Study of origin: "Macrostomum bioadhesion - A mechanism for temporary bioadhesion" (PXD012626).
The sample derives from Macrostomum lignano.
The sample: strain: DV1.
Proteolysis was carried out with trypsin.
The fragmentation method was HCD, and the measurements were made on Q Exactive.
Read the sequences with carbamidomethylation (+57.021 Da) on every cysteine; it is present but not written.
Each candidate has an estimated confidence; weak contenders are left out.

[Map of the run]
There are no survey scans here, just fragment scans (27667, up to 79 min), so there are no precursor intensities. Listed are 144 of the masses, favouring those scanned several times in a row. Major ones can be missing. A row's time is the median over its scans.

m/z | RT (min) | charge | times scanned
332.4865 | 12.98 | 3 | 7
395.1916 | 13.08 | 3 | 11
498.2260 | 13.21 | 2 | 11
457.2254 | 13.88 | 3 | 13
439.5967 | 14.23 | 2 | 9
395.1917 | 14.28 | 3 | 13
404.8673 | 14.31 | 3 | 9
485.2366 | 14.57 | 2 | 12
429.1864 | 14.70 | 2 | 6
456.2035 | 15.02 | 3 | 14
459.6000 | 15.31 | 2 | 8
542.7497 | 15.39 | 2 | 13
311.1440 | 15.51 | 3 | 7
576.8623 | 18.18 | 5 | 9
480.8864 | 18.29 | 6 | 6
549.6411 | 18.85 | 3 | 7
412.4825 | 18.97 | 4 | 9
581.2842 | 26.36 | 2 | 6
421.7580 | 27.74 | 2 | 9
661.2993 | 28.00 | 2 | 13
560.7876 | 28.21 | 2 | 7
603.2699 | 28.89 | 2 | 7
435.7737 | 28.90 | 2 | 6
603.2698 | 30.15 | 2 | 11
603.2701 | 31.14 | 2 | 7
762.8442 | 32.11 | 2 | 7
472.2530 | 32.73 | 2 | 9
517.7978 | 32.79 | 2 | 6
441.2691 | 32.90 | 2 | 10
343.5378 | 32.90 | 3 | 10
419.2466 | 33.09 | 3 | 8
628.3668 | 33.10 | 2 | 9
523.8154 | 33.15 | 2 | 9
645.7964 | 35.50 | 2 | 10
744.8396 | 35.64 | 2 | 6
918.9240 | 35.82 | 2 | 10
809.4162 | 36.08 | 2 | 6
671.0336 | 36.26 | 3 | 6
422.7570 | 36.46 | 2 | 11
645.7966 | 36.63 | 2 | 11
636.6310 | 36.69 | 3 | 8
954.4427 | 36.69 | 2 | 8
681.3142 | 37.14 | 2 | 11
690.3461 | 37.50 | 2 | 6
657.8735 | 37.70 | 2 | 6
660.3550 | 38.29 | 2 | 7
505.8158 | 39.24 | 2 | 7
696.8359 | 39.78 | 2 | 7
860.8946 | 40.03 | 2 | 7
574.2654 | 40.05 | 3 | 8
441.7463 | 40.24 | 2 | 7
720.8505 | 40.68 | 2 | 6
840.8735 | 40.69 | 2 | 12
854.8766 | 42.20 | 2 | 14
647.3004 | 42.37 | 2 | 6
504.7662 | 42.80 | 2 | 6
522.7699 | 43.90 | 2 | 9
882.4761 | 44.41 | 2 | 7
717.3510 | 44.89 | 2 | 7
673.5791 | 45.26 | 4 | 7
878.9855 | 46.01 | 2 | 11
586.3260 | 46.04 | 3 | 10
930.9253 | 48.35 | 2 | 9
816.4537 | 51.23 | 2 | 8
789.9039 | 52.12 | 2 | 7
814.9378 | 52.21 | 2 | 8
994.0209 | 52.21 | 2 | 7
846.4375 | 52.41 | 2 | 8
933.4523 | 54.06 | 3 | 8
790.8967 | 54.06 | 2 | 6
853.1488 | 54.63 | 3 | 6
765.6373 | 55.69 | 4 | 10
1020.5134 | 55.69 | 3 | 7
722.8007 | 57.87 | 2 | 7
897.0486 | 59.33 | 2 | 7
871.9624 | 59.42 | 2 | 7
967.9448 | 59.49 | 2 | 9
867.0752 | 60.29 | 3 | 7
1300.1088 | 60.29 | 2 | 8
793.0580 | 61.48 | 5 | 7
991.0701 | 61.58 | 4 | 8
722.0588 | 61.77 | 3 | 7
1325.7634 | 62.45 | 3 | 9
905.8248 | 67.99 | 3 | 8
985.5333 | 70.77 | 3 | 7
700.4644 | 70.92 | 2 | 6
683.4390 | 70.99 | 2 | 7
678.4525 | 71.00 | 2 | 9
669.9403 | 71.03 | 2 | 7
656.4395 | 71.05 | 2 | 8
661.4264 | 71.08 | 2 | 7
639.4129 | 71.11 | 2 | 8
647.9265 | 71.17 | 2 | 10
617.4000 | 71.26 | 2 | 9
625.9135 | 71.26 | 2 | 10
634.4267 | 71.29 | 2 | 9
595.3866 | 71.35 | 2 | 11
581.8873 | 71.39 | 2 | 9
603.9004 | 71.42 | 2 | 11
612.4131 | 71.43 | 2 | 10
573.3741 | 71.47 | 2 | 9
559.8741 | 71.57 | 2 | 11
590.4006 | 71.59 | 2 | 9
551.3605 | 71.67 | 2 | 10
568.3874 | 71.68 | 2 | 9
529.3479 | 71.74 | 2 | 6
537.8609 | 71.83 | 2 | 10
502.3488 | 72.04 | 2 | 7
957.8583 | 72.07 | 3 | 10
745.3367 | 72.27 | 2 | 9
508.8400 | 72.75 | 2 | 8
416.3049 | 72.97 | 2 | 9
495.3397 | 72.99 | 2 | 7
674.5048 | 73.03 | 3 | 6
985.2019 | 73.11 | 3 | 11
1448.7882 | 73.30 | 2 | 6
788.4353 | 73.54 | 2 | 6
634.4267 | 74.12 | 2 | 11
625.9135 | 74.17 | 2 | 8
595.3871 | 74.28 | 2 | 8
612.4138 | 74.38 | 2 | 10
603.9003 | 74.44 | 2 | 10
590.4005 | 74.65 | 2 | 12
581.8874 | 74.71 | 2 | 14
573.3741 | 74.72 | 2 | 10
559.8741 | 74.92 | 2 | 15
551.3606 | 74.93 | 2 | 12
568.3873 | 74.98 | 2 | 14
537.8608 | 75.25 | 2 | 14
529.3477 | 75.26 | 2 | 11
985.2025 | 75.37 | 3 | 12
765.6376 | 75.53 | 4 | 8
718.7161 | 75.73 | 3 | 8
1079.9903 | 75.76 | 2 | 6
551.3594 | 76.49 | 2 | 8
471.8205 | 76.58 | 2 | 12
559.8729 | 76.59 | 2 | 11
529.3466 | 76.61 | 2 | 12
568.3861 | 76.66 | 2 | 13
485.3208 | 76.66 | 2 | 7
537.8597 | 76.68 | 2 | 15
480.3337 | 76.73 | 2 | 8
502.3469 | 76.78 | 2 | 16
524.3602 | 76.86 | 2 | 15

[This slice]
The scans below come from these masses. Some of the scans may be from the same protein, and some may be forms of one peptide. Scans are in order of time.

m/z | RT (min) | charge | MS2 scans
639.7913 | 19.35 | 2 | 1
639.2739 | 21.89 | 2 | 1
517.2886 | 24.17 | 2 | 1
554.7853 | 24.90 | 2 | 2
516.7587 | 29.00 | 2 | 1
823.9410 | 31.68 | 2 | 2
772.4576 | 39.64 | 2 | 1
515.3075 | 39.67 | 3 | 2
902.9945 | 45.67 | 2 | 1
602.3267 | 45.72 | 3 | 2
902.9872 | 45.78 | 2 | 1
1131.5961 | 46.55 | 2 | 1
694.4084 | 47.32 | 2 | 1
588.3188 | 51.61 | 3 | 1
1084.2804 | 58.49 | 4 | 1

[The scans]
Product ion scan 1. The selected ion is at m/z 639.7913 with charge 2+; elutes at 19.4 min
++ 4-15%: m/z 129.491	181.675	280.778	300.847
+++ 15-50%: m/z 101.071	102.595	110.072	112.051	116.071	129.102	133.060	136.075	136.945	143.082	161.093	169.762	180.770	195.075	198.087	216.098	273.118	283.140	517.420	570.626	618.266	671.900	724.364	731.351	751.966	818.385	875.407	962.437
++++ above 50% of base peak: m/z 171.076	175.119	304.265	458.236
Match: STQSGSLCPADR
Match confidence: 0.99
Protein: XPGN domain-containing protein (A0A1I8GSG1)
Annotation: 101.071: imm Q, 161.093: a2, 171.076: b2-H2O, 175.119: y1, 198.087: internal QS-H2O, 216.098: internal QS, 273.118: y2-NH3, 458.236: y4, 618.266: y5, 731.351: y6, 818.385: y7, 875.407: y8, 962.437: y9

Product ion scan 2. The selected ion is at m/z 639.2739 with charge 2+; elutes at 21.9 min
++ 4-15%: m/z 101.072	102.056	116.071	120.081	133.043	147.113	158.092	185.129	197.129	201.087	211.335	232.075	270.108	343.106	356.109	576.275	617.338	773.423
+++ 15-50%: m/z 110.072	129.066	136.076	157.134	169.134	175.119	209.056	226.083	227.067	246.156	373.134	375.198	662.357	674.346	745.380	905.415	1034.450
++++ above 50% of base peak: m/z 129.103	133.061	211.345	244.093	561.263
Match: DQECAIGEEAR
Match confidence: 0.99
Protein: XPGN domain-containing protein (A0A1I8GSG1)
Annotation: 101.072: imm Q, 102.056: imm E, 133.043: imm C(cam), 157.134: internal AI-CO, 158.092: y1-NH3, 175.119: y1, 185.129: internal AI, 201.087: internal EA, 226.083: b2-H2O, 227.067: b2-NH3, 232.075: internal CA, 244.093: b2, 246.156: y2, 356.109: b3-NH3, 373.134: b3, 375.198: y3, 561.263: y5, 674.346: y6, 745.380: y7, 905.415: y8, 1034.450: y9

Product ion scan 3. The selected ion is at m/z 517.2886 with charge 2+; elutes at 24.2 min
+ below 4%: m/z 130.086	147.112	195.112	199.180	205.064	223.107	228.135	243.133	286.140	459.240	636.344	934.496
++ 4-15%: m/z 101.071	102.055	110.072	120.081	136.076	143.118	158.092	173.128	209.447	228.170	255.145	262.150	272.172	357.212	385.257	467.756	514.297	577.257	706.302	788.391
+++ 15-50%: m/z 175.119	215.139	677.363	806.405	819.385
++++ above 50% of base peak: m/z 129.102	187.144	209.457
Match: VKEYELPR
Match confidence: 0.99
Protein: 60S ribosomal protein L11 (A0A1I8HJC5)
Annotation: 102.055: imm E, 136.076: imm Y, 158.092: y1-NH3, 175.119: y1, 228.170: b2, 255.145: y2-NH3, 272.172: y2, 357.212: b3, 385.257: y3, 459.240: y7-NH3 2+, 467.756: y7 2+, 514.297: y4, 677.363: y5, 788.391: y6-H2O, 806.405: y6, 934.496: y7

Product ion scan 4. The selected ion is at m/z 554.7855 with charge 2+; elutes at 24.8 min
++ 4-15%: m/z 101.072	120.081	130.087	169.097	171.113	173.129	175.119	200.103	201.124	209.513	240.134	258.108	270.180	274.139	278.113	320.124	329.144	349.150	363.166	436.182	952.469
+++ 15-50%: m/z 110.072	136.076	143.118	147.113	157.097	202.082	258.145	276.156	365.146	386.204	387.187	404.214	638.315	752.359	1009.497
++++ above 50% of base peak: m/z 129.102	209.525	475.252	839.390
Match: VGISNYAQEK
Match confidence: 0.99
Protein: Glycine cleavage system H protein (A0A1I8H0W8)
Annotation: 101.072: imm Q, 129.102: a2, 130.087: y1-NH3, 136.076: imm Y, 143.118: internal GI-CO, 147.113: y1, 157.097: b2, 171.113: internal GI, 173.129: internal IS-CO, 200.103: internal AQ, 201.124: internal IS, 202.082: internal SN, 258.108: internal QE, 258.145: y2-H2O, 270.180: b3, 276.156: y2, 278.113: internal NY, 329.144: internal AQE, 349.150: internal NYA, 363.166: internal YAQ, 365.146: internal SNY, 386.204: y3-H2O, 387.187: y3-NH3, 404.214: y3, 436.182: internal SNYA, 475.252: y4, 638.315: y5, 752.359: y6, 839.390: y7, 952.469: y8, 1009.497: y9

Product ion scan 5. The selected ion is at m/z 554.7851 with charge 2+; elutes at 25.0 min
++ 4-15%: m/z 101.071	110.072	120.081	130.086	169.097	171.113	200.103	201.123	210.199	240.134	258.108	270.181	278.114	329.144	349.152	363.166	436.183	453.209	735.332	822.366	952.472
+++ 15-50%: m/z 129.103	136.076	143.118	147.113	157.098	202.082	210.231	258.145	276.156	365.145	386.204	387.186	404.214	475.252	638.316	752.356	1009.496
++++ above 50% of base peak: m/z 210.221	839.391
The same precursor as scan 4 and at about the same time. The peaks in common include that scan's y2, y3, y4, y5, y6, y7, y8 and y9.
Match: VGISNYAQEK
Match confidence: 0.99
Protein: Glycine cleavage system H protein (A0A1I8H0W8)
Annotation: 101.071: imm Q, 129.103: a2, 130.086: y1-NH3, 136.076: imm Y, 143.118: internal GI-CO, 147.113: y1, 157.098: b2, 171.113: internal GI, 200.103: internal AQ, 201.123: internal IS, 202.082: internal SN, 258.108: internal QE, 258.145: y2-H2O, 270.181: b3, 276.156: y2, 278.114: internal NY, 329.144: internal AQE, 349.152: internal NYA, 363.166: internal YAQ, 365.145: internal SNY, 386.204: y3-H2O, 387.186: y3-NH3, 404.214: y3, 436.183: internal SNYA, 475.252: y4, 638.316: y5, 735.332: y6-NH3, 752.356: y6, 822.366: y7-NH3, 839.391: y7, 952.472: y8, 1009.496: y9

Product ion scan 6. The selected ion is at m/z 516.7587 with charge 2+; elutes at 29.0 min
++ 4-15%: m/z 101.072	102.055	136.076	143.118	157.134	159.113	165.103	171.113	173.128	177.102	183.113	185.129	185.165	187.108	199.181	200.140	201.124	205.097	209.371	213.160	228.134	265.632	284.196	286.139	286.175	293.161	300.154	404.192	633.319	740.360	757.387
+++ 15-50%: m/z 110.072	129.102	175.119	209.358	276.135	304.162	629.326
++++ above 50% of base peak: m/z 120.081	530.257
Match: AGFQVPEER
Match confidence: 0.99
Protein: Glutathione S-transferase omega (BOX15_Mlig002587g1, A0A267EP57)
Annotation: 101.072: a2, 102.055: imm E, 120.081: imm F, 175.119: y1, 177.102: internal GF-CO, 200.140: internal QV-CO, 205.097: internal GF, 228.134: internal QV, 265.632: y4 2+, 276.135: b3, 304.162: y2, 404.192: b4, 530.257: y4, 629.326: y5, 740.360: y6-NH3, 757.387: y6

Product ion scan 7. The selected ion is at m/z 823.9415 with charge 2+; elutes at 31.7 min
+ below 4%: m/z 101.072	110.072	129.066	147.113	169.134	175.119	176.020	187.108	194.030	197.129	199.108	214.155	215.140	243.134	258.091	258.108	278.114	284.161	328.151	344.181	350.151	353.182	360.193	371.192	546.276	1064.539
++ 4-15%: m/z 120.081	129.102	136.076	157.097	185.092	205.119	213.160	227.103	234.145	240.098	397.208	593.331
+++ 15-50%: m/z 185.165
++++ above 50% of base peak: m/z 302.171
Match: VLEQLTNQQPVYSK
Match confidence: 0.90
Protein: 60S ribosomal protein L11 (A0A1I8HJC5)
Annotation: 101.072: imm Q, 129.102: y1-H2O, 136.076: imm Y, 147.113: y1, 185.165: a2, 213.160: b2, 234.145: y2, 353.182: internal LEQ-H2O, 360.193: internal PVY, 371.192: internal LEQ, 397.208: y3, 593.331: y5, 1064.539: y9

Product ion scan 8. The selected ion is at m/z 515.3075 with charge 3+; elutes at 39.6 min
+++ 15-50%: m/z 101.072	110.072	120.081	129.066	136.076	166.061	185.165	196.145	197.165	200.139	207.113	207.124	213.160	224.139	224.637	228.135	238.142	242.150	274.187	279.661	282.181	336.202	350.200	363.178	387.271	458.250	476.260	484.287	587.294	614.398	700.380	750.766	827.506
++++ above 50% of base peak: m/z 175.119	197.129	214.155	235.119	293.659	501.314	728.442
Match: QLPHQIVNLNLVR
Match confidence: 0.99
Protein: Glutathione S-transferase omega (BOX15_Mlig002587g1, A0A267EP57)
Annotation: 101.072: a1, 110.072: imm H, 175.119: y1, 185.165: internal IV-CO, 200.139: internal NL-CO, 207.124: internal PH-CO, 213.160: internal IV, 214.155: a2, 224.139: b2-H2O, 228.135: internal NL, 235.119: internal PH, 242.150: b2, 274.187: y2, 293.659: b5-H2O 2+, 350.200: b6-H2O 2+, 363.178: internal PHQ, 387.271: y3, 458.250: b4-H2O, 476.260: b4, 484.287: y4-NH3, 501.314: y4, 587.294: b5-NH3, 614.398: y5, 700.380: b6-NH3, 728.442: y6, 827.506: y7

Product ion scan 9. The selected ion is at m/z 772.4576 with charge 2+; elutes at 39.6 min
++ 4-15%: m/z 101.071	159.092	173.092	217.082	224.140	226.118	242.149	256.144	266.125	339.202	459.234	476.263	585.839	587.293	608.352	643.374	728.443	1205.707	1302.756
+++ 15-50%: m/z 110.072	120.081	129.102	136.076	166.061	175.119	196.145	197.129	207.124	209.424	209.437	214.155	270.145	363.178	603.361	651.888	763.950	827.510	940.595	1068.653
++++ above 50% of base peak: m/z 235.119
Same neutral mass as scan 8, in a different charge state and at about the same time. Recurring here: scan 8's b2, b4, y1, y6 and y7.
Match: QLPHQIVNLNLVR
Match confidence: 0.99
Protein: Glutathione S-transferase omega (BOX15_Mlig002587g1, A0A267EP57)
Annotation: 101.071: a1, 110.072: imm H, 175.119: y1, 207.124: internal PH-CO, 214.155: a2, 224.140: b2-H2O, 235.119: internal PH, 242.149: b2, 266.125: internal HQ, 339.202: b3, 363.178: internal PHQ, 459.234: b4-NH3, 476.263: b4, 587.293: b5-NH3, 603.361: y10 2+, 643.374: y11-NH3 2+, 651.888: y11 2+, 728.443: y6, 763.950: prec-NH3 2+, 827.510: y7, 940.595: y8, 1068.653: y9, 1205.707: y10, 1302.756: y11

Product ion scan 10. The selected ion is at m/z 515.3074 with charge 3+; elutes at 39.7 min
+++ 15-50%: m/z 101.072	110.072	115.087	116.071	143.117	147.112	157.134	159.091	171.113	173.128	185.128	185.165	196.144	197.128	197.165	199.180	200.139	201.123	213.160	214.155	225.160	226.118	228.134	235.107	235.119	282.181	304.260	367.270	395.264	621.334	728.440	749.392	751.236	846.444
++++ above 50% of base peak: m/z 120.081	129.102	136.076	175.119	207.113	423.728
Match: QLPHQIVNLNLVR
Match confidence: 0.60
Protein: Glutathione S-transferase omega (BOX15_Mlig002587g1, A0A267EP57), if the peptide is right
Annotation: 101.072: a1, 110.072: imm H, 175.119: y1, 214.155: a2, 728.440: y6
Probable second peptide in the scan: LAPQDFLAR (2+), giving 185.128: b2, 282.181: b3, 621.334: y5, 749.392: y6, 846.444: y7

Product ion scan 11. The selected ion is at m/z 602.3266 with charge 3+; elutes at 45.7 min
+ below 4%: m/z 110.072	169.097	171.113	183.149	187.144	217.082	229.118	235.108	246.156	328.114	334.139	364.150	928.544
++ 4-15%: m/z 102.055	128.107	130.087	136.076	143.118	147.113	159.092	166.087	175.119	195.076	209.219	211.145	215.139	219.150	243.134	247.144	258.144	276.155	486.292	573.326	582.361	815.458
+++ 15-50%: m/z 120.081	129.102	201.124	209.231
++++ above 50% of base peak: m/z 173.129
Match: SLETDFALINKSPLEK
Match confidence: 0.90
Protein: Glycine cleavage system H protein (A0A1I8H0W8)
Annotation: 102.055: imm E, 120.081: imm F, 129.102: y1-H2O, 130.087: y1-NH3, 147.113: y1, 173.129: a2, 183.149: internal PL-CO, 201.124: b2, 211.145: internal PL, 215.139: internal LE-CO, 217.082: internal TD, 243.134: internal LE, 258.144: y2-H2O, 276.155: y2, 334.139: internal DFA, 364.150: internal TDF, 486.292: y4, 573.326: y5, 815.458: y7, 928.544: y8

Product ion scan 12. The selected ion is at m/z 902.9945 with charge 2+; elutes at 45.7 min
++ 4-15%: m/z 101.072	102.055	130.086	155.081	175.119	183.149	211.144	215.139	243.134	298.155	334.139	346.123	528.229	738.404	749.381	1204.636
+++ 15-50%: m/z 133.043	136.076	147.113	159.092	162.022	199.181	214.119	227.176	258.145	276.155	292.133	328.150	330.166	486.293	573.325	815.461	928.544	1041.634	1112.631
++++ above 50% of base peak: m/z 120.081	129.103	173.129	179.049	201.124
The same neutral mass as scan 11, at another charge and at about the same time. Recurring here: scan 11's b2, y1, y2, y4, y5, y7 and y8.
Match: SLETDFALINKSPLEK
Match confidence: 0.90
Protein: Glycine cleavage system H protein (A0A1I8H0W8)
Annotation: 102.055: imm E, 120.081: imm F, 129.103: y1-H2O, 130.086: y1-NH3, 147.113: y1, 173.129: a2, 183.149: internal PL-CO, 199.181: internal LI-CO, 201.124: b2, 211.144: internal PL, 215.139: internal LE-CO, 227.176: internal LI, 243.134: internal LE, 258.145: y2-H2O, 276.155: y2, 330.166: b3, 334.139: internal DFA, 346.123: internal ETD, 486.293: y4, 528.229: b5-H2O, 573.325: y5, 738.404: y13 2+, 815.461: y7, 928.544: y8, 1041.634: y9

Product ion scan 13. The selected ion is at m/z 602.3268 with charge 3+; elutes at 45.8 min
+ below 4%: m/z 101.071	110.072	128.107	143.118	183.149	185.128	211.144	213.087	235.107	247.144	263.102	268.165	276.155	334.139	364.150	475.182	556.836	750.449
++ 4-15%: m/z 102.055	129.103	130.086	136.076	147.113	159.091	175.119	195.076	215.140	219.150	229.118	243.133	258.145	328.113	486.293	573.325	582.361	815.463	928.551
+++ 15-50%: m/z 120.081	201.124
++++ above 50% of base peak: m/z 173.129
The same precursor as scan 11 and at about the same time. Shared peaks include that scan's b2, y1, y2, y4, y5, y7 and y8.
Match: SLETDFALINKSPLEK
Match confidence: 0.99
Protein: Glycine cleavage system H protein (A0A1I8H0W8)
Annotation: 102.055: imm E, 120.081: imm F, 129.103: y1-H2O, 130.086: y1-NH3, 147.113: y1, 173.129: a2, 183.149: internal PL-CO, 185.128: internal AL, 201.124: b2, 211.144: internal PL, 215.140: internal LE-CO, 235.107: internal DF-CO, 243.133: internal LE, 258.145: y2-H2O, 263.102: internal DF, 276.155: y2, 334.139: internal DFA, 364.150: internal TDF, 486.293: y4, 556.836: y10 2+, 573.325: y5, 815.463: y7, 928.551: y8

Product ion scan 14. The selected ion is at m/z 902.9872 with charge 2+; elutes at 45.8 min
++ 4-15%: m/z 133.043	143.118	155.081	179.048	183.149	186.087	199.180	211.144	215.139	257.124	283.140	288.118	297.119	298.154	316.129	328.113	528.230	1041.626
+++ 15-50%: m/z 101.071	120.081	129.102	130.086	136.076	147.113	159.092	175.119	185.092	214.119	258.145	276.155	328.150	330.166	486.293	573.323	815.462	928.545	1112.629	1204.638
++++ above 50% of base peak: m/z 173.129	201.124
Same neutral mass as scan 13, in a different charge state and at about the same time. Shared peaks include that scan's b2, y1, y2, y4, y5, y7 and y8.
Match: SLETDFALINKSPLEK
Match confidence: 0.99
Protein: Glycine cleavage system H protein (A0A1I8H0W8)
Annotation: 120.081: imm F, 129.102: y1-H2O, 130.086: y1-NH3, 147.113: y1, 173.129: a2, 183.149: internal PL-CO, 185.092: internal SP, 201.124: b2, 211.144: internal PL, 258.145: y2-H2O, 276.155: y2, 330.166: b3, 486.293: y4, 528.230: b5-H2O, 573.323: y5, 815.462: y7, 928.545: y8, 1041.626: y9

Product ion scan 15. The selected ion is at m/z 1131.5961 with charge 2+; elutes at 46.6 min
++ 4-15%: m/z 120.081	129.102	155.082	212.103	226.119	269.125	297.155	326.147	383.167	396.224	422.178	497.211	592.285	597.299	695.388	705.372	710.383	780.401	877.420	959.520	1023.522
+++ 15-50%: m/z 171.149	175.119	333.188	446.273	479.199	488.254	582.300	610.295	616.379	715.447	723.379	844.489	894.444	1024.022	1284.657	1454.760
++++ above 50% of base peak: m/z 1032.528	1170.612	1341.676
Match: VVPGGGGGGGLLGNPNDEVGLLGTR
Match confidence: 0.99
Protein: RRM domain-containing protein (A0A1I8HTK3)
Annotation: 155.082: internal PG, 171.149: a2, 175.119: y1, 212.103: internal NP, 269.125: internal GNP, 326.147: internal NPN, 333.188: y3, 383.167: internal GNPN, 446.273: y4, 616.379: y6, 715.447: y7, 844.489: y8, 959.520: y9, 1023.522: y23-H2O 2+, 1024.022: y23-NH3 2+, 1032.528: y23 2+, 1170.612: y11, 1284.657: y12, 1341.676: y13, 1454.760: y14

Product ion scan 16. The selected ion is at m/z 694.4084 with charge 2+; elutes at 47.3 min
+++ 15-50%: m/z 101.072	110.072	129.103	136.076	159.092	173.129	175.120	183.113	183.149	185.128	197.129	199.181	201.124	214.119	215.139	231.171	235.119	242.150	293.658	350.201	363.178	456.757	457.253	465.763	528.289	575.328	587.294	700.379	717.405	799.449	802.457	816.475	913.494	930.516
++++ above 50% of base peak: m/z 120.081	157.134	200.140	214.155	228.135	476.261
Relative to scan 8, this peptide measures about 156.10 Da lighter. Shared peaks include that scan's b2 and b4. Moved by the same mass: scan 8's y3 to 231.171 (y2 here).
Match: QLPHQIVNLNLV
Match confidence: 0.99
Protein: Glutathione S-transferase omega (BOX15_Mlig002587g1, A0A267EP57)
Annotation: 101.072: a1, 110.072: imm H, 214.155: a2, 231.171: y2, 242.150: b2, 350.201: b6-H2O 2+, 363.178: internal PHQ, 456.757: b8-H2O 2+, 457.253: b8-NH3 2+, 465.763: b8 2+, 476.261: b4, 575.328: internal PHQIV, 587.294: b5-NH3, 700.379: b6-NH3, 717.405: b6, 799.449: b7-NH3, 816.475: b7, 913.494: b8-NH3, 930.516: b8

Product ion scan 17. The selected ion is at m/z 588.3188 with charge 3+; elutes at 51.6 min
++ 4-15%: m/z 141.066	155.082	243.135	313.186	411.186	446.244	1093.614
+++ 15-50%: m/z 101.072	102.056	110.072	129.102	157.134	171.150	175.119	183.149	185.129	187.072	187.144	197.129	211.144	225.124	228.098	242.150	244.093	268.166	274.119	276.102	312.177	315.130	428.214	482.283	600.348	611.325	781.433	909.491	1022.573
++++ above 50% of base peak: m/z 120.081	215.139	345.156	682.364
Match: ELADQLALQVAEAVHR
Match confidence: 0.99
Protein: Regulator of telomere elongation helicase 1 homolog (A0A1I8I4V1)
Annotation: 101.072: imm Q, 102.056: a1, 110.072: imm H, 157.134: internal LA-CO, 175.119: y1, 185.129: internal LA, 187.072: internal AD, 215.139: a2, 225.124: b2-H2O, 242.150: internal QL, 243.135: b2, 244.093: internal DQ, 312.177: y2, 313.186: internal QLA, 315.130: internal ADQ, 411.186: b4-H2O, 428.214: internal LADQ, 446.244: y8-H2O 2+, 482.283: y4, 611.325: y5, 682.364: y6, 781.433: y7, 909.491: y8, 1022.573: y9, 1093.614: y10

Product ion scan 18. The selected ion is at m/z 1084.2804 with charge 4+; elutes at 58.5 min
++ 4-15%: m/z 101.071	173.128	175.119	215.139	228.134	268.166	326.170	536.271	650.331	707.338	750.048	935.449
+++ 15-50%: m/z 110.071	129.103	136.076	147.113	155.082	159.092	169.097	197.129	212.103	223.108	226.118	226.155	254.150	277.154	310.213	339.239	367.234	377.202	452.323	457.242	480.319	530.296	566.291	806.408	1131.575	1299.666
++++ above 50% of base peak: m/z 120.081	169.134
Match: IGPVLYFWGCPDGSDEETVRDALKEAGAPAPVEVAMQTEK at M+1
Match confidence: 0.90
Protein: RRM domain-containing protein (A0A1I8HTK3)
Annotation: 101.071: imm Q, 120.081: imm F, 129.103: y1-H2O, 136.076: imm Y, 147.113: y1, 155.082: internal GP, 159.092: imm W, 169.097: internal AP, 169.134: internal PV-CO, 197.129: internal PV, 226.118: internal GAP, 254.150: internal GPV, 268.166: b3, 277.154: internal LY, 310.213: internal PVL, 326.170: internal PVE, 339.239: a4, 367.234: b4, 377.202: y3, 452.323: a5, 480.319: b5, 566.291: y10 2+, 650.331: y12 2+, 707.338: y6, 806.408: y7, 935.449: y8, 1131.575: y10, 1299.666: y12

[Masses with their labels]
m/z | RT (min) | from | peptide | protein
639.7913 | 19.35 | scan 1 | STQSGSLCPADR | XPGN domain-containing protein (A0A1I8GSG1)
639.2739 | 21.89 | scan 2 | DQECAIGEEAR | XPGN domain-containing protein (A0A1I8GSG1)
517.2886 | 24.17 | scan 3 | VKEYELPR | 60S ribosomal protein L11 (A0A1I8HJC5)
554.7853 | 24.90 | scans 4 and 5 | VGISNYAQEK | Glycine cleavage system H protein (A0A1I8H0W8)
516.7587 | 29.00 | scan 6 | AGFQVPEER | Glutathione S-transferase omega (A0A267EP57)
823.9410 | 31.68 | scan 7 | VLEQLTNQQPVYSK | 60S ribosomal protein L11 (A0A1I8HJC5)
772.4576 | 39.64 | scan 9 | QLPHQIVNLNLVR | Glutathione S-transferase omega (A0A267EP57)
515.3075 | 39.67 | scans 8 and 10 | QLPHQIVNLNLVR | Glutathione S-transferase omega (A0A267EP57)
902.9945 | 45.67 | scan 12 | SLETDFALINKSPLEK | Glycine cleavage system H protein (A0A1I8H0W8)
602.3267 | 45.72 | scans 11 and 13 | SLETDFALINKSPLEK | Glycine cleavage system H protein (A0A1I8H0W8)
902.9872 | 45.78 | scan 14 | SLETDFALINKSPLEK | Glycine cleavage system H protein (A0A1I8H0W8)
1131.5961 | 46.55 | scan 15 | VVPGGGGGGGLLGNPNDEVGLLGTR | RRM domain-containing protein (A0A1I8HTK3)
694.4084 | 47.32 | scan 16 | QLPHQIVNLNLV | Glutathione S-transferase omega (A0A267EP57)
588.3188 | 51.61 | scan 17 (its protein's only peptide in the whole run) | ELADQLALQVAEAVHR | Regulator of telomere elongation helicase 1 homolog (A0A1I8I4V1) (rests on one peptide)
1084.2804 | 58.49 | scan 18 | IGPVLYFWGCPDGSDEETVRDALKEAGAPAPVEVAMQTEK at M+1 | RRM domain-containing protein (A0A1I8HTK3)

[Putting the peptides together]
- Scans 1 and 2: 2 peptides of XPGN domain-containing protein (A0A1I8GSG1). These scans cover residues 3311-3321 and 3330-3341 of its 3591 residues.
- Scans 3 and 7: 2 peptides of 60S ribosomal protein L11 (A0A1I8HJC5). These scans cover residues 40-53 and 90-97 of its 351 residues.
- Scans 4, 5, 11, 12, 13 and 14: 2 peptides of Glycine cleavage system H protein (A0A1I8H0W8). These scans cover residues 67-76 and 124-139 of its 177 residues.
- Scans 6, 8, 9 and 16: 3 peptides of Glutathione S-transferase omega (BOX15_Mlig002587g1, A0A267EP57). These scans cover residues 61-73 and 205-213 of its 257 residues. Scan 10 may belong here too.
- Scans 15 and 18: 2 peptides of RRM domain-containing protein (A0A1I8HTK3). These scans cover residues 283-307 and 504-543 of its 595 residues.